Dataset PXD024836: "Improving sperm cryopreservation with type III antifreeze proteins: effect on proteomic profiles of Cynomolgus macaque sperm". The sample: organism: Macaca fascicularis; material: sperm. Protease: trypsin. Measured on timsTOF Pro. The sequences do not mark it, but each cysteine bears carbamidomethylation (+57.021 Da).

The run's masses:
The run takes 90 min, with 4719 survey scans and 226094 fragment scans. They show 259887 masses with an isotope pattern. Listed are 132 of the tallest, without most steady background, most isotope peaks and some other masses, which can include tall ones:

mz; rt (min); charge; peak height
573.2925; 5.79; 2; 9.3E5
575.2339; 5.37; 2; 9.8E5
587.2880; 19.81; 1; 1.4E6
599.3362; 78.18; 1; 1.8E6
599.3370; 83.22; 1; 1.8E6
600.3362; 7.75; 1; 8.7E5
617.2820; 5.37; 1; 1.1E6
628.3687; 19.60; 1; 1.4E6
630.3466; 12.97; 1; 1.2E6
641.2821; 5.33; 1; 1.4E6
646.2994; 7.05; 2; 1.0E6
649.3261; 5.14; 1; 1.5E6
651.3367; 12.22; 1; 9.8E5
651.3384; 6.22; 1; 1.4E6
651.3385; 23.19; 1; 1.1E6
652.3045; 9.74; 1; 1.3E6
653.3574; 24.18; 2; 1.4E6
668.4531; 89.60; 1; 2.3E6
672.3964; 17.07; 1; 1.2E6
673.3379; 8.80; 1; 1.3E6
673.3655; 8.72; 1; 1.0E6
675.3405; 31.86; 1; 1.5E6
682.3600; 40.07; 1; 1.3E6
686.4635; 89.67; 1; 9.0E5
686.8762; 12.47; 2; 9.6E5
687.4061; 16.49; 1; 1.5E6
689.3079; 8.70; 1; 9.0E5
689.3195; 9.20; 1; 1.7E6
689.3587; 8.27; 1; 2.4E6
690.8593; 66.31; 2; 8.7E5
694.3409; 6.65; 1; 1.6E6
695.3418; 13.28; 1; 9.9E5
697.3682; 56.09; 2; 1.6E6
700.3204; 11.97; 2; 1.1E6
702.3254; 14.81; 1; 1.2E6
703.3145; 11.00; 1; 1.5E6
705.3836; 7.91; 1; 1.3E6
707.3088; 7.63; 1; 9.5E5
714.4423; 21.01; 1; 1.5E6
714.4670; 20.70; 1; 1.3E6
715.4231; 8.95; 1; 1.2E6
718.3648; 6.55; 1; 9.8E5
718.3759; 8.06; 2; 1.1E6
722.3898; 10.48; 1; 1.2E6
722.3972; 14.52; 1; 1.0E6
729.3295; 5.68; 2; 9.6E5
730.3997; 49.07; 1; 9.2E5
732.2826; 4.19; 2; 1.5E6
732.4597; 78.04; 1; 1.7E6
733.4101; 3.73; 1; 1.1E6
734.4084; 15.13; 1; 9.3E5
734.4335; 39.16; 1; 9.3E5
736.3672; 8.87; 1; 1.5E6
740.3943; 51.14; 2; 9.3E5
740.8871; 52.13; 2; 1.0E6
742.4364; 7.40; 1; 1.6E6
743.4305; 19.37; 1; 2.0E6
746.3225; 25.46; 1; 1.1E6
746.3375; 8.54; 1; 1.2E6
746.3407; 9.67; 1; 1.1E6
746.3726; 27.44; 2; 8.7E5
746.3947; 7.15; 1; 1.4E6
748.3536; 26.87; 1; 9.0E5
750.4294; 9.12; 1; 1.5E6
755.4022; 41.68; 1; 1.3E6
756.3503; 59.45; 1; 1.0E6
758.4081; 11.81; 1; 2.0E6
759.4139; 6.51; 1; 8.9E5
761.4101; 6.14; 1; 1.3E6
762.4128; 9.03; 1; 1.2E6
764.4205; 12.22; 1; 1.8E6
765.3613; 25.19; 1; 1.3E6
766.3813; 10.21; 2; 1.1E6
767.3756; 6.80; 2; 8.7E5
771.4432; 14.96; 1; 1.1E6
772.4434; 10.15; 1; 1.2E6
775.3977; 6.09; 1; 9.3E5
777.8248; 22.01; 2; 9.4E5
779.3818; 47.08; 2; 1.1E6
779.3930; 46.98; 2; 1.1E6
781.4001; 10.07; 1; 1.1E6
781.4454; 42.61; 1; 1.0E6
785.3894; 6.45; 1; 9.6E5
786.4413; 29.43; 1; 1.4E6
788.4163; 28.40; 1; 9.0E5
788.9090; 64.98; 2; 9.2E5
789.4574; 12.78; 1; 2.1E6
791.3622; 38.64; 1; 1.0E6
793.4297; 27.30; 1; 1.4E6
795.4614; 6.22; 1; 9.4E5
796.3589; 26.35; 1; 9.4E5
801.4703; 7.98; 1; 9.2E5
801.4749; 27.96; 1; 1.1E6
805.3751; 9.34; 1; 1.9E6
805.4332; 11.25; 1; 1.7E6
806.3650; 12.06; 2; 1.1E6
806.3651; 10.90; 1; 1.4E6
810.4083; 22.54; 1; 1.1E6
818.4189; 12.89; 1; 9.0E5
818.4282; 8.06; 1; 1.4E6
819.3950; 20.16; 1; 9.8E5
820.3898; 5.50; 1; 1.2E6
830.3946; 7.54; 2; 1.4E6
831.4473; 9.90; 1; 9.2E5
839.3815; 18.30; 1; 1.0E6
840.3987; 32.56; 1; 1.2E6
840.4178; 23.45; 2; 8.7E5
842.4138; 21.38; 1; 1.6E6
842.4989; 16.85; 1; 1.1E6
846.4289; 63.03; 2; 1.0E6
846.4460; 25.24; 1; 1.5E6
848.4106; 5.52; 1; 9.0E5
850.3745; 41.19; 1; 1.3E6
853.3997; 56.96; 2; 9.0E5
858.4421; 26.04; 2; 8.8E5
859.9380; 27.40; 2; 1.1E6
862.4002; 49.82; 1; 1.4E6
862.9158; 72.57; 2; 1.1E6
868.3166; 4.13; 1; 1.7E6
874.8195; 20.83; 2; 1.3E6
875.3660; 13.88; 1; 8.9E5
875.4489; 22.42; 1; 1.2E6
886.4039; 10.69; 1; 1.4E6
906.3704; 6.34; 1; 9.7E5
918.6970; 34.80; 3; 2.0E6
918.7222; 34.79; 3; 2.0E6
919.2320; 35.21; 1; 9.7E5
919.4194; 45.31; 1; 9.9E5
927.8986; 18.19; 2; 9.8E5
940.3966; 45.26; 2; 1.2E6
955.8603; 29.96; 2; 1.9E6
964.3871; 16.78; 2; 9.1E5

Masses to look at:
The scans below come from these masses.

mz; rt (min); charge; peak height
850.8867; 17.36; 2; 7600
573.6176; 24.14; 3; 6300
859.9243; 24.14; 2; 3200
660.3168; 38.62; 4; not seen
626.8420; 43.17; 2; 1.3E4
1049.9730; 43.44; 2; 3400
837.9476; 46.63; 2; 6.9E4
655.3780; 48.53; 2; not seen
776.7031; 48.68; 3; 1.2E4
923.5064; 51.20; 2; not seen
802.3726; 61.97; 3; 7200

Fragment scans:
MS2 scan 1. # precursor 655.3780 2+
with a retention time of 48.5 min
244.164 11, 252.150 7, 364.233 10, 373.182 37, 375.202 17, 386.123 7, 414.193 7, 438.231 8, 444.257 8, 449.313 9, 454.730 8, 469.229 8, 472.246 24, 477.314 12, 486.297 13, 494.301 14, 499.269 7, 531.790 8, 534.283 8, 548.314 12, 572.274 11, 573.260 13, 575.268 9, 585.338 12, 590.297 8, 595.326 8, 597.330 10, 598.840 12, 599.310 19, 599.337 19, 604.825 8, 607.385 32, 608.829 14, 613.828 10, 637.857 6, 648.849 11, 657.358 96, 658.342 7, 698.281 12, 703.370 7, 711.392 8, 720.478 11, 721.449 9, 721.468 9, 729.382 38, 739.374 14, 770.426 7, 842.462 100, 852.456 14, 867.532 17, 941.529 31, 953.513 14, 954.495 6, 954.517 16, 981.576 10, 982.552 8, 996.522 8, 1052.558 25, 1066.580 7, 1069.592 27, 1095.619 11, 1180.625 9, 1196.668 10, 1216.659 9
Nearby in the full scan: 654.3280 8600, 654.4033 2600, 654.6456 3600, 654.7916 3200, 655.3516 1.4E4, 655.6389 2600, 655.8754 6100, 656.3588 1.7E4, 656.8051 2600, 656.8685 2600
Rank 1: ITNNFLLHLPK, 0.99
Ions assigned:
244.164 11 <y2>, 252.150 7 <?>, 364.233 10 <?>, 373.182 37 <?>, 375.202 17 <?>, 386.123 7 <?>, 414.193 7 <?>, 438.231 8 <?>, 444.257 8 <?>, 449.313 9 <?>, 454.730 8 <?>, 469.229 8 <?>, 472.246 24 <?>, 477.314 12 <?>, 486.297 13 <?>, 494.301 14 <y4>, 499.269 7 <?>, 531.790 8 <?>, 534.283 8 <?>, 548.314 12 <y9++>, 572.274 11 <b5-H2O>, 573.260 13 <b5-NH3>, 575.268 9 <?>, 585.338 12 <?>, 590.297 8 <b5>, 595.326 8 <?>, 597.330 10 <?>, 598.840 12 <y10++>, 599.310 19 <?>, 599.337 19 <?>, 604.825 8 <?>, 607.385 32 <y5>, 608.829 14 <?>, 613.828 10 <?>, 637.857 6 <?>, 648.849 11 <?>, 657.358 96 <?>, 658.342 7 <?>, 698.281 12 <?>, 703.370 7 <b6>, 711.392 8 <?>, 720.478 11 <y6>, 721.449 9 <?>, 721.468 9 <?>, 729.382 38 <?>, 739.374 14 <?>, 770.426 7 <?>, 842.462 100 <?>, 852.456 14 <?>, 867.532 17 <y7>, 941.529 31 <?>, 953.513 14 <b8>, 954.495 6 <?>, 954.517 16 <b8 isotope>, 981.576 10 <y8>, 982.552 8 <?>, 996.522 8 <?>, 1052.558 25 <?>, 1066.580 7 <b9>, 1069.592 27 <?>, 1095.619 11 <y9>, 1180.625 9 <?>, 1196.668 10 <y10>, 1216.659 9 <?>

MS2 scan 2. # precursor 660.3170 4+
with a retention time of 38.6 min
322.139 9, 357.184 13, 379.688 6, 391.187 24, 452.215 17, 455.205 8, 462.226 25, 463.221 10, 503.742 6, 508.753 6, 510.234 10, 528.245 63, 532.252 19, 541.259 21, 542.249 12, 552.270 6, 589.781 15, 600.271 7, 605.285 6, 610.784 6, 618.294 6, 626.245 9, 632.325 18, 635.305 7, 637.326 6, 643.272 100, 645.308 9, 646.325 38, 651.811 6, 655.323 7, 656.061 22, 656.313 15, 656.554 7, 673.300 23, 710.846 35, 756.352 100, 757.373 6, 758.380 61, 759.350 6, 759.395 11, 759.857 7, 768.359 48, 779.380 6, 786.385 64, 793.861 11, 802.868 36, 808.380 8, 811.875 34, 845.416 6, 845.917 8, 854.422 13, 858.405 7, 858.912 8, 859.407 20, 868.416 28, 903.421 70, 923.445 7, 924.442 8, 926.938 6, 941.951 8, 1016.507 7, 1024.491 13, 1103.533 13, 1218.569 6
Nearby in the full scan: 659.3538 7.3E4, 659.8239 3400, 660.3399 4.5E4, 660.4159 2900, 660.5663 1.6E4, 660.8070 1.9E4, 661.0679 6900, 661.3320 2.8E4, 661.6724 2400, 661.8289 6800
Rank 1: RAEVCGIHTGPLEDSLFLDHSER, 0.99
Ions assigned:
322.139 9 <y5++>, 357.184 13 <b3>, 379.688 6 <?>, 391.187 24 <y3>, 452.215 17 <y7++>, 455.205 8 <PLED internal>, 462.226 25 <b8++>, 463.221 10 <?>, 503.742 6 <b9-H2O++>, 508.753 6 <y8++>, 510.234 10 <y4-H2O>, 528.245 63 <y4>, 532.252 19 <b10-H2O++>, 541.259 21 <b10++>, 542.249 12 <?>, 552.270 6 <y9++>, 589.781 15 <b11++>, 600.271 7 <?>, 605.285 6 <?>, 610.784 6 <?>, 618.294 6 <y16+++>, 626.245 9 <y5-NH3>, 632.325 18 <?>, 635.305 7 <?>, 637.326 6 <b12-H2O++>, 643.272 100 <y5>, 645.308 9 <a6>, 646.325 38 <b12++>, 651.811 6 <?>, 655.323 7 <PLEDSL internal>, 656.061 22 <prec-NH3++++>, 656.313 15 <prec-NH3++++ isotope>, 656.554 7 <?>, 673.300 23 <b6>, 710.846 35 <b13++>, 756.352 100 <y6>, 757.373 6 <?>, 758.380 61 <?>, 759.350 6 <b14-H2O++>, 759.395 11 <?>, 759.857 7 <b14-H2O++ isotope>, 768.359 48 <b14++>, 779.380 6 <y13++>, 786.385 64 <b7>, 793.861 11 <?>, 802.868 36 <b15-H2O++>, 808.380 8 <?>, 811.875 34 <b15++>, 845.416 6 <?>, 845.917 8 <?>, 854.422 13 <?>, 858.405 7 <y15++>, 858.912 8 <y15++ isotope>, 859.407 20 <b16-H2O++>, 868.416 28 <b16++>, 903.421 70 <y7>, 923.445 7 <b8>, 924.442 8 <b8 isotope>, 926.938 6 <y16++>, 941.951 8 <b17++>, 1016.507 7 <y8>, 1024.491 13 <b9>, 1103.533 13 <y9>, 1218.569 6 <y10>

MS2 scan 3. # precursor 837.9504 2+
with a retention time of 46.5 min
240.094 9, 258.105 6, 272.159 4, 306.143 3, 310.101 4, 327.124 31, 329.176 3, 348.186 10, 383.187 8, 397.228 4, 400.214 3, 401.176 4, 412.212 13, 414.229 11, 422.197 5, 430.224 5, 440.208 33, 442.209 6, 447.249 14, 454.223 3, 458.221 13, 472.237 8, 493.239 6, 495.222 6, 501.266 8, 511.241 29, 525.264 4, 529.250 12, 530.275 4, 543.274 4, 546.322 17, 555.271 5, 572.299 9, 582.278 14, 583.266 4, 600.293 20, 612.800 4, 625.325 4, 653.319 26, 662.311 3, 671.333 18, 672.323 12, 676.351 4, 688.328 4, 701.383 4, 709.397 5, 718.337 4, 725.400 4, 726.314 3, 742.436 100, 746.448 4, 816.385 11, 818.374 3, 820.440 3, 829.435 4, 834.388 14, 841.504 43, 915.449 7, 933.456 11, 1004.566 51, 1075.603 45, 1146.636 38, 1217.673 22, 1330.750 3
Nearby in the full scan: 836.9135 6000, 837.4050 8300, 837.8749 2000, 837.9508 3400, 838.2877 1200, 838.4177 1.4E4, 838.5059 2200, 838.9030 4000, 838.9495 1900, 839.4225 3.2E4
Rank 1: EQSLAAAYVPVVVNSK, 0.99
Ions assigned:
240.094 9 <b2-H2O>, 258.105 6 <b2>, 272.159 4 <SLA internal>, 306.143 3 <AAY internal>, 310.101 4 <?>, 327.124 31 <b3-H2O>, 329.176 3 <QSL internal>, 348.186 10 <y3>, 383.187 8 <?>, 397.228 4 <?>, 400.214 3 <QSLA internal>, 401.176 4 <?>, 412.212 13 <?>, 414.229 11 <?>, 422.197 5 <?>, 430.224 5 <y4-NH3>, 440.208 33 <b4-H2O>, 442.209 6 <?>, 447.249 14 <y4>, 454.223 3 <?>, 458.221 13 <b4>, 472.237 8 <?>, 493.239 6 <?>, 495.222 6 <?>, 501.266 8 <?>, 511.241 29 <b5-H2O>, 525.264 4 <?>, 529.250 12 <b5>, 530.275 4 <?>, 543.274 4 <?>, 546.322 17 <y5>, 555.271 5 <?>, 572.299 9 <a6>, 582.278 14 <b6-H2O>, 583.266 4 <b6-NH3>, 600.293 20 <b6>, 612.800 4 <?>, 625.325 4 <?>, 653.319 26 <b7-H2O>, 662.311 3 <?>, 671.333 18 <b7>, 672.323 12 <?>, 676.351 4 <?>, 688.328 4 <?>, 701.383 4 <?>, 709.397 5 <y14++>, 718.337 4 <?>, 725.400 4 <?>, 726.314 3 <?>, 742.436 100 <y7>, 746.448 4 <?>, 816.385 11 <b8-H2O>, 818.374 3 <?>, 820.440 3 <?>, 829.435 4 <prec-NH3++>, 834.388 14 <b8>, 841.504 43 <y8>, 915.449 7 <b9-H2O>, 933.456 11 <b9>, 1004.566 51 <y9>, 1075.603 45 <y10>, 1146.636 38 <y11>, 1217.673 22 <y12>, 1330.750 3 <y13>

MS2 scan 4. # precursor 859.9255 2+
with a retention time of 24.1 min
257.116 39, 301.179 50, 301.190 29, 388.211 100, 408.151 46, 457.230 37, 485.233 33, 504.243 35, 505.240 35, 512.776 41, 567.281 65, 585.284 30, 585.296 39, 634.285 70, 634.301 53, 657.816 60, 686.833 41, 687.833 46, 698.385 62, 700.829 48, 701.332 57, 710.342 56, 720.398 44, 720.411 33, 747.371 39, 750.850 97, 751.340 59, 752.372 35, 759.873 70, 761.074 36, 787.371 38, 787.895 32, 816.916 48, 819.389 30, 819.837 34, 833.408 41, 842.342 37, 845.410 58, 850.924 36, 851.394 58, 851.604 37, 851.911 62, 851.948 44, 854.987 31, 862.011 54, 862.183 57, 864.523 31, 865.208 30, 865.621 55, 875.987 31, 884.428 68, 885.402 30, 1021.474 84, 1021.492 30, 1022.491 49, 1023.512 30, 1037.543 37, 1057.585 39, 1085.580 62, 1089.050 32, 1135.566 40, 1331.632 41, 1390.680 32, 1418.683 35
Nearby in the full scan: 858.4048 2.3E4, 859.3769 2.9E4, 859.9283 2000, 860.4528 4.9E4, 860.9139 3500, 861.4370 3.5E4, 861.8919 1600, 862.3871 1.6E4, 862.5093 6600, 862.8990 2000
Rank 1: SLQQQIHHIMDSPGK, 0.99
Ions assigned:
257.116 39 <?>, 301.179 50 <?>, 301.190 29 <y3>, 388.211 100 <IHH internal>, 408.151 46 <?>, 457.230 37 <?>, 485.233 33 <y5-H2O>, 504.243 35 <?>, 505.240 35 <?>, 512.776 41 <?>, 567.281 65 <b5-H2O>, 585.284 30 <?>, 585.296 39 <b5>, 634.285 70 <y6>, 634.301 53 <?>, 657.816 60 <b11-NH3++>, 686.833 41 <y12-H2O++>, 687.833 46 <?>, 698.385 62 <b6>, 700.829 48 <b12-H2O++>, 701.332 57 <b12-NH3++>, 710.342 56 <?>, 720.398 44 <?>, 720.411 33 <?>, 747.371 39 <y7>, 750.850 97 <?>, 751.340 59 <?>, 752.372 35 <?>, 759.873 70 <y13++>, 761.074 36 <?>, 787.371 38 <?>, 787.895 32 <?>, 816.916 48 <?>, 819.389 30 <?>, 819.837 34 <?>, 833.408 41 <?>, 842.342 37 <?>, 845.410 58 <?>, 850.924 36 <prec-H2O++>, 851.394 58 <?>, 851.604 37 <?>, 851.911 62 <?>, 851.948 44 <?>, 854.987 31 <?>, 862.011 54 <?>, 862.183 57 <?>, 864.523 31 <?>, 865.208 30 <?>, 865.621 55 <?>, 875.987 31 <?>, 884.428 68 <y8>, 885.402 30 <?>, 1021.474 84 <?>, 1021.492 30 <y9>, 1022.491 49 <?>, 1023.512 30 <?>, 1037.543 37 <?>, 1057.585 39 <a9>, 1085.580 62 <b9>, 1089.050 32 <?>, 1135.566 40 <?>, 1331.632 41 <b11>, 1390.680 32 <y12>, 1418.683 35 <b12>

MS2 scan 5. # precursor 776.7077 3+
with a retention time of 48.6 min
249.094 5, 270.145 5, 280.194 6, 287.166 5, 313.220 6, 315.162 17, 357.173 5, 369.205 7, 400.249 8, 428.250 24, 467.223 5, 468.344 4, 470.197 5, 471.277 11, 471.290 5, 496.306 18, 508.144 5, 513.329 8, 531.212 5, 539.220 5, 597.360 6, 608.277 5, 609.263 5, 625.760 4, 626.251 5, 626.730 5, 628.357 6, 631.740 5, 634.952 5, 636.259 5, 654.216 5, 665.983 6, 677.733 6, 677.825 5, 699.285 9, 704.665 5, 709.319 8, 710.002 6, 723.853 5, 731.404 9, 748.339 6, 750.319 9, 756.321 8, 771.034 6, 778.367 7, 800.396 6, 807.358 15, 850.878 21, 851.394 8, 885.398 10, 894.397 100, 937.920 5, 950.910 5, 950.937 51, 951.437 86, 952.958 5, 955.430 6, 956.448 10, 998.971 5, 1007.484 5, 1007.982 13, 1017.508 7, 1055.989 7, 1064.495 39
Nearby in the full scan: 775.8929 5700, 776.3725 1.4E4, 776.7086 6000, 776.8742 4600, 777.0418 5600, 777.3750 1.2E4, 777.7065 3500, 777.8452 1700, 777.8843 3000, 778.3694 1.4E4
Rank 1: SLNLLSSEGGSHEHDINFLMK, 0.90
Ions assigned:
249.094 5 <?>, 270.145 5 <?>, 280.194 6 <?>, 287.166 5 <a3>, 313.220 6 <?>, 315.162 17 <b3>, 357.173 5 <?>, 369.205 7 <?>, 400.249 8 <a4>, 428.250 24 <b4>, 467.223 5 <?>, 468.344 4 <?>, 470.197 5 <?>, 471.277 11 <?>, 471.290 5 <?>, 496.306 18 <?>, 508.144 5 <?>, 513.329 8 <?>, 531.212 5 <?>, 539.220 5 <?>, 597.360 6 <?>, 608.277 5 <?>, 609.263 5 <?>, 625.760 4 <?>, 626.251 5 <?>, 626.730 5 <?>, 628.357 6 <b6>, 631.740 5 <?>, 634.952 5 <?>, 636.259 5 <?>, 654.216 5 <?>, 665.983 6 <?>, 677.733 6 <?>, 677.825 5 <?>, 699.285 9 <?>, 704.665 5 <?>, 709.319 8 <?>, 710.002 6 <y19+++>, 723.853 5 <?>, 731.404 9 <?>, 748.339 6 <?>, 750.319 9 <?>, 756.321 8 <?>, 771.034 6 <prec-NH3+++>, 778.367 7 <?>, 800.396 6 <?>, 807.358 15 <y14++>, 850.878 21 <y15++>, 851.394 8 <?>, 885.398 10 <y16-H2O++>, 894.397 100 <y16++>, 937.920 5 <?>, 950.910 5 <?>, 950.937 51 <y17++>, 951.437 86 <y17++ isotope>, 952.958 5 <?>, 955.430 6 <?>, 956.448 10 <?>, 998.971 5 <y18-NH3++>, 1007.484 5 <y18++>, 1007.982 13 <?>, 1017.508 7 <y8>, 1055.989 7 <y19-NH3++>, 1064.495 39 <y19++>

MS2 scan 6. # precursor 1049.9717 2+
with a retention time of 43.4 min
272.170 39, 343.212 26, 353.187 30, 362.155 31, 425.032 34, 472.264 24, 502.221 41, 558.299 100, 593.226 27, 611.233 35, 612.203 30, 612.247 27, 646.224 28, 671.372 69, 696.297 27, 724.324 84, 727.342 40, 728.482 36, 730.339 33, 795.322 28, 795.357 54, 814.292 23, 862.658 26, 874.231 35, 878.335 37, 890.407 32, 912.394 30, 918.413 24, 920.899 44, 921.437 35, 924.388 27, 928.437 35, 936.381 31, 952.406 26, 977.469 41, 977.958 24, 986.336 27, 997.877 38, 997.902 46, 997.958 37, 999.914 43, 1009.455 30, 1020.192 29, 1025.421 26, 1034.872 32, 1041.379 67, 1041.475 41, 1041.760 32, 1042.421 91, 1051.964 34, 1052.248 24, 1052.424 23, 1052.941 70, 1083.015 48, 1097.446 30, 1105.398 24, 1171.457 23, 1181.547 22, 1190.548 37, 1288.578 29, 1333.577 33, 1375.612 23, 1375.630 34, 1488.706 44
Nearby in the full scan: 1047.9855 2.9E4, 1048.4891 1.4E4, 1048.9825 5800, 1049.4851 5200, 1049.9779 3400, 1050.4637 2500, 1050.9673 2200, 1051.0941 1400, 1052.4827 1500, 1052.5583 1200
Rank 1: CVTSYLADCETQLSQAPR, 0.70
Ions assigned:
272.170 39 <y2>, 343.212 26 <y3>, 353.187 30 <?>, 362.155 31 <?>, 425.032 34 <?>, 472.264 24 <?>, 502.221 41 <?>, 558.299 100 <y5>, 593.226 27 <?>, 611.233 35 <?>, 612.203 30 <?>, 612.247 27 <?>, 646.224 28 <?>, 671.372 69 <y6>, 696.297 27 <?>, 724.324 84 <b6>, 727.342 40 <?>, 728.482 36 <?>, 730.339 33 <?>, 795.322 28 <?>, 795.357 54 <b7>, 814.292 23 <?>, 862.658 26 <?>, 874.231 35 <?>, 878.335 37 <?>, 890.407 32 <?>, 912.394 30 <?>, 918.413 24 <?>, 920.899 44 <?>, 921.437 35 <?>, 924.388 27 <?>, 928.437 35 <?>, 936.381 31 <?>, 952.406 26 <?>, 977.469 41 <?>, 977.958 24 <?>, 986.336 27 <?>, 997.877 38 <?>, 997.902 46 <?>, 997.958 37 <?>, 999.914 43 <?>, 1009.455 30 <?>, 1020.192 29 <?>, 1025.421 26 <?>, 1034.872 32 <?>, 1041.379 67 <?>, 1041.475 41 <prec-NH3++>, 1041.760 32 <?>, 1042.421 91 <?>, 1051.964 34 <?>, 1052.248 24 <?>, 1052.424 23 <b9-H2O>, 1052.941 70 <?>, 1083.015 48 <?>, 1097.446 30 <?>, 1105.398 24 <?>, 1171.457 23 <?>, 1181.547 22 <?>, 1190.548 37 <?>, 1288.578 29 <?>, 1333.577 33 <?>, 1375.612 23 <?>, 1375.630 34 <y12>, 1488.706 44 <y13>

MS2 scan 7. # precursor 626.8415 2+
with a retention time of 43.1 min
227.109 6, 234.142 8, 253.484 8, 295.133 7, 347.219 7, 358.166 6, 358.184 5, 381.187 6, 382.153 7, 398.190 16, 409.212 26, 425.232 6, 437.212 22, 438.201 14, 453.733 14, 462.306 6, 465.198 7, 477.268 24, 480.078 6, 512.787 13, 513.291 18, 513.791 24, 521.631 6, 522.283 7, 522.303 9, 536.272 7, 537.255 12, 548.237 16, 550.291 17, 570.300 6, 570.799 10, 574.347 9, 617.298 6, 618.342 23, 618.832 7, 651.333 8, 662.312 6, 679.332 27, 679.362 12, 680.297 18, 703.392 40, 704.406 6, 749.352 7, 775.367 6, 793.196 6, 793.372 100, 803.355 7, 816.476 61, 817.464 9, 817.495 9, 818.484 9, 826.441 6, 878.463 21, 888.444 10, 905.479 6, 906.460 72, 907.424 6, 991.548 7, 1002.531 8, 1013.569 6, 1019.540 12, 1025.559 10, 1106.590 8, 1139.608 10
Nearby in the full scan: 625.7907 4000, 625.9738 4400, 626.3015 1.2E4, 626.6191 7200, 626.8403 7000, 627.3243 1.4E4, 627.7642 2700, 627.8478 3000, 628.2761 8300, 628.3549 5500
Rank 1: LDAHLENLLSK, 0.99
Ions assigned:
227.109 6 <?>, 234.142 8 <y2>, 253.484 8 <?>, 295.133 7 <?>, 347.219 7 <y3>, 358.166 6 <?>, 358.184 5 <?>, 381.187 6 <?>, 382.153 7 <?>, 398.190 16 <?>, 409.212 26 <a4>, 425.232 6 <?>, 437.212 22 <b4>, 438.201 14 <?>, 453.733 14 <b8++>, 462.306 6 <?>, 465.198 7 <?>, 477.268 24 <y8++>, 480.078 6 <?>, 512.787 13 <y9++>, 513.291 18 <?>, 513.791 24 <?>, 521.631 6 <?>, 522.283 7 <?>, 522.303 9 <?>, 536.272 7 <?>, 537.255 12 <?>, 548.237 16 <?>, 550.291 17 <b5>, 570.300 6 <y10++>, 570.799 10 <?>, 574.347 9 <y5>, 617.298 6 <?>, 618.342 23 <?>, 618.832 7 <?>, 651.333 8 <?>, 662.312 6 <?>, 679.332 27 <b6>, 679.362 12 <?>, 680.297 18 <?>, 703.392 40 <y6>, 704.406 6 <?>, 749.352 7 <?>, 775.367 6 <b7-H2O>, 793.196 6 <?>, 793.372 100 <b7>, 803.355 7 <?>, 816.476 61 <y7>, 817.464 9 <?>, 817.495 9 <?>, 818.484 9 <?>, 826.441 6 <?>, 878.463 21 <a8>, 888.444 10 <b8-H2O>, 905.479 6 <?>, 906.460 72 <b8>, 907.424 6 <?>, 991.548 7 <a9>, 1002.531 8 <b9-NH3>, 1013.569 6 <?>, 1019.540 12 <b9>, 1025.559 10 <?>, 1106.590 8 <b10>, 1139.608 10 <y10>

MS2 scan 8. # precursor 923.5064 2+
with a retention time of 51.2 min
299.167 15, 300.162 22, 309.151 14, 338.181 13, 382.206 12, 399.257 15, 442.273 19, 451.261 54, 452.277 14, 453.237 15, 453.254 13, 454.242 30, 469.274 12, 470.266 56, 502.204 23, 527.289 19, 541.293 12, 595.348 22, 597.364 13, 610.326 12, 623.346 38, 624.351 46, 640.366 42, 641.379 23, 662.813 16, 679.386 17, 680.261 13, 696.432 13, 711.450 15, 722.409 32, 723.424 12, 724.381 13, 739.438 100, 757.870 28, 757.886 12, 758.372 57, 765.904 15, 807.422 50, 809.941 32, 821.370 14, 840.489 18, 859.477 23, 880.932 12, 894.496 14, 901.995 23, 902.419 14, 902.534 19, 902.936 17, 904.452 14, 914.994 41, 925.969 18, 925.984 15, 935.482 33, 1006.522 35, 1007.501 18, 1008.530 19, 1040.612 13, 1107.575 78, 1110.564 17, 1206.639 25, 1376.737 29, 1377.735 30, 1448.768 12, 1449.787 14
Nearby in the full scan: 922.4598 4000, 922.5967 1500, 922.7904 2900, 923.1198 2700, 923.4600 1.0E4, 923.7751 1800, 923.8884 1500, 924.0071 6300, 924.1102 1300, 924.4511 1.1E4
Rank 1: GAVK[Carbamyl]AGLVTAQENLLYR, 0.90
Ions assigned:
299.167 15 <?>, 300.162 22 <K[Carbamyl]AG internal>, 309.151 14 <?>, 338.181 13 <y2>, 382.206 12 <b4-NH3>, 399.257 15 <?>, 442.273 19 <a5>, 451.261 54 <y3>, 452.277 14 <?>, 453.237 15 <b5-NH3>, 453.254 13 <?>, 454.242 30 <?>, 469.274 12 <?>, 470.266 56 <b5>, 502.204 23 <?>, 527.289 19 <b6>, 541.293 12 <?>, 595.348 22 <?>, 597.364 13 <?>, 610.326 12 <?>, 623.346 38 <b7-NH3>, 624.351 46 <?>, 640.366 42 <b7>, 641.379 23 <?>, 662.813 16 <?>, 679.386 17 <?>, 680.261 13 <?>, 696.432 13 <?>, 711.450 15 <?>, 722.409 32 <b8-NH3>, 723.424 12 <?>, 724.381 13 <y13++>, 739.438 100 <b8>, 757.870 28 <?>, 757.886 12 <?>, 758.372 57 <?>, 765.904 15 <?>, 807.422 50 <y6>, 809.941 32 <y14++>, 821.370 14 <?>, 840.489 18 <b9>, 859.477 23 <y15++>, 880.932 12 <?>, 894.496 14 <b10-NH3>, 901.995 23 <?>, 902.419 14 <?>, 902.534 19 <?>, 902.936 17 <?>, 904.452 14 <?>, 914.994 41 <prec-NH3++>, 925.969 18 <?>, 925.984 15 <?>, 935.482 33 <y7>, 1006.522 35 <y8>, 1007.501 18 <?>, 1008.530 19 <?>, 1040.612 13 <?>, 1107.575 78 <y9>, 1110.564 17 <?>, 1206.639 25 <y10>, 1376.737 29 <y12>, 1377.735 30 <b14-H2O>, 1448.768 12 <?>, 1449.787 14 <?>

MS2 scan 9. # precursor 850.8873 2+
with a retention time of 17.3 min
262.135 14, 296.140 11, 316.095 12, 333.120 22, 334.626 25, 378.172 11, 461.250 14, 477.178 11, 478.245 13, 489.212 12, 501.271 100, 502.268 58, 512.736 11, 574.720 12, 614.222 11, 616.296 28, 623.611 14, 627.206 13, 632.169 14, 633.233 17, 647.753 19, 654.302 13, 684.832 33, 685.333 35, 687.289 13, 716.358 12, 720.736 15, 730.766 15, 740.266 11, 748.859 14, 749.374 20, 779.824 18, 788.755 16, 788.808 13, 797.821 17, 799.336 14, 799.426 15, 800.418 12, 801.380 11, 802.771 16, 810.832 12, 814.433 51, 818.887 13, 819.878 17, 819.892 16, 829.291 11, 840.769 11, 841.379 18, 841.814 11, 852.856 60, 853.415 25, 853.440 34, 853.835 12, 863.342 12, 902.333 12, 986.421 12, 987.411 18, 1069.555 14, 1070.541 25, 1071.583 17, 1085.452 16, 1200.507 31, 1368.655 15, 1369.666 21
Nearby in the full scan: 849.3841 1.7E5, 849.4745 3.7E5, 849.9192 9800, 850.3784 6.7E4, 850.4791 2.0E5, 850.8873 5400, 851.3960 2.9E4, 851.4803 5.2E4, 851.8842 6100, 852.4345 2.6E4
Rank 1: M[Oxidation]GQPSDPSAVVDPQTR, 0.90
Ions assigned:
262.135 14 <?>, 296.140 11 <?>, 316.095 12 <b3-NH3>, 333.120 22 <b3>, 334.626 25 <?>, 378.172 11 <?>, 461.250 14 <?>, 477.178 11 <?>, 478.245 13 <y9-NH3++>, 489.212 12 <?>, 501.271 100 <y4>, 502.268 58 <?>, 512.736 11 <?>, 574.720 12 <?>, 614.222 11 <b6-H2O>, 616.296 28 <y5>, 623.611 14 <?>, 627.206 13 <?>, 632.169 14 <?>, 633.233 17 <?>, 647.753 19 <?>, 654.302 13 <?>, 684.832 33 <y13++>, 685.333 35 <y13++ isotope>, 687.289 13 <?>, 716.358 12 <?>, 720.736 15 <?>, 730.766 15 <?>, 740.266 11 <?>, 748.859 14 <y14++>, 749.374 20 <?>, 779.824 18 <?>, 788.755 16 <?>, 788.808 13 <?>, 797.821 17 <?>, 799.336 14 <?>, 799.426 15 <?>, 800.418 12 <?>, 801.380 11 <?>, 802.771 16 <?>, 810.832 12 <?>, 814.433 51 <y7>, 818.887 13 <prec-CH4SO++>, 819.878 17 <?>, 819.892 16 <?>, 829.291 11 <?>, 840.769 11 <?>, 841.379 18 <?>, 841.814 11 <?>, 852.856 60 <?>, 853.415 25 <?>, 853.440 34 <?>, 853.835 12 <?>, 863.342 12 <?>, 902.333 12 <?>, 986.421 12 <b10>, 987.411 18 <?>, 1069.555 14 <y10>, 1070.541 25 <?>, 1071.583 17 <?>, 1085.452 16 <?>, 1200.507 31 <b12>, 1368.655 15 <y13>, 1369.666 21 <y13 isotope>

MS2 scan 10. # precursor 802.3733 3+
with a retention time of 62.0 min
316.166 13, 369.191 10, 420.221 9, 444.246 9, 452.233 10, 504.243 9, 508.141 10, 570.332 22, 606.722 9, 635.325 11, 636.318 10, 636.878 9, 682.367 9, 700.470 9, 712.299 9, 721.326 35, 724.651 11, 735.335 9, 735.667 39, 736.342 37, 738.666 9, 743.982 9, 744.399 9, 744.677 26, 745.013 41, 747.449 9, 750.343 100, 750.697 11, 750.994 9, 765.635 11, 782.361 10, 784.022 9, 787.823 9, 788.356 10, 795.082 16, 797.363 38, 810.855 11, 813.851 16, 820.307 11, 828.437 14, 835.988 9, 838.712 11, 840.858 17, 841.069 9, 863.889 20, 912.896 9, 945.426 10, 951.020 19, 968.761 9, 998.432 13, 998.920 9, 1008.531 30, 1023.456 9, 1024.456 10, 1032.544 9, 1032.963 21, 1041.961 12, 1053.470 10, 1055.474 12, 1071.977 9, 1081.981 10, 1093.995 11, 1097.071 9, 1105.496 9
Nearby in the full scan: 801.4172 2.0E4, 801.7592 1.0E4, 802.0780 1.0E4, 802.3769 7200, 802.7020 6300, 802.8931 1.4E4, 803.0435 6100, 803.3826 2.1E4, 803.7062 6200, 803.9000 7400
Rank 1: not identified

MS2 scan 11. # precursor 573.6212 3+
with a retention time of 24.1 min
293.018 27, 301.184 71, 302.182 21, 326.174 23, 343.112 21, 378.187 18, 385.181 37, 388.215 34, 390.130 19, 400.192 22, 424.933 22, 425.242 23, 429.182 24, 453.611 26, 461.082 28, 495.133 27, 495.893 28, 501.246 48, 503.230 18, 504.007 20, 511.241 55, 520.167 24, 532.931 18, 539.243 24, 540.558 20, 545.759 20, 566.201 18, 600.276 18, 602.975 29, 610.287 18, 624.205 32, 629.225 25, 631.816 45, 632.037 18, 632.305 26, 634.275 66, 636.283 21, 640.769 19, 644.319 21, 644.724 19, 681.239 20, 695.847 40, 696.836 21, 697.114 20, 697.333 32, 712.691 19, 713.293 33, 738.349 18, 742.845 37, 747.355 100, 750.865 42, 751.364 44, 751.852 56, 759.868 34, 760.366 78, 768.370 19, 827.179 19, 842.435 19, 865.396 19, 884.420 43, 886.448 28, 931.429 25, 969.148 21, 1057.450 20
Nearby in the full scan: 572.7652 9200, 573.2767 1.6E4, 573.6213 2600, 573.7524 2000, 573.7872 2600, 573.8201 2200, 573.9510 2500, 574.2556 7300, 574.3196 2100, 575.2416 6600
The same neutral mass as scan 4, at another charge and at about the same time. Shared peaks include that scan's y3, y6, y7, y8 and y13++.
Rank 1: SLQQQIHHIMDSPGK, 0.99
Ions assigned:
293.018 27 <?>, 301.184 71 <y3>, 302.182 21 <?>, 326.174 23 <?>, 343.112 21 <?>, 378.187 18 <?>, 385.181 37 <QQQ internal>, 388.215 34 <y4>, 390.130 19 <?>, 400.192 22 <?>, 424.933 22 <?>, 425.242 23 <?>, 429.182 24 <?>, 453.611 26 <?>, 461.082 28 <?>, 495.133 27 <?>, 495.893 28 <?>, 501.246 48 <?>, 503.230 18 <?>, 504.007 20 <?>, 511.241 55 <y9++>, 520.167 24 <?>, 532.931 18 <?>, 539.243 24 <?>, 540.558 20 <?>, 545.759 20 <?>, 566.201 18 <?>, 600.276 18 <?>, 602.975 29 <?>, 610.287 18 <?>, 624.205 32 <?>, 629.225 25 <?>, 631.816 45 <y11++>, 632.037 18 <?>, 632.305 26 <?>, 634.275 66 <y6>, 636.283 21 <?>, 640.769 19 <?>, 644.319 21 <?>, 644.724 19 <?>, 681.239 20 <?>, 695.847 40 <y12++>, 696.836 21 <?>, 697.114 20 <?>, 697.333 32 <?>, 712.691 19 <?>, 713.293 33 <?>, 738.349 18 <?>, 742.845 37 <?>, 747.355 100 <y7>, 750.865 42 <y13-H2O++>, 751.364 44 <y13-NH3++>, 751.852 56 <?>, 759.868 34 <y13++>, 760.366 78 <?>, 768.370 19 <?>, 827.179 19 <?>, 842.435 19 <?>, 865.396 19 <?>, 884.420 43 <y8>, 886.448 28 <?>, 931.429 25 <?>, 969.148 21 <?>, 1057.450 20 <?>

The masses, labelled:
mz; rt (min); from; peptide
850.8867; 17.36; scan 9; M[Oxidation]GQPSDPSAVVDPQTR
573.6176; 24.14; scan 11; SLQQQIHHIMDSPGK
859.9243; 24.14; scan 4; SLQQQIHHIMDSPGK
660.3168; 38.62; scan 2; RAEVCGIHTGPLEDSLFLDHSER
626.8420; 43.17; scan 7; LDAHLENLLSK
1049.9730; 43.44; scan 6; CVTSYLADCETQLSQAPR (uncertain)
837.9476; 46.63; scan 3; EQSLAAAYVPVVVNSK
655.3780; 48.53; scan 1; ITNNFLLHLPK
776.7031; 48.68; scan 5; SLNLLSSEGGSHEHDINFLMK
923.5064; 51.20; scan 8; GAVK[Carbamyl]AGLVTAQENLLYR
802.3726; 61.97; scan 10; unknown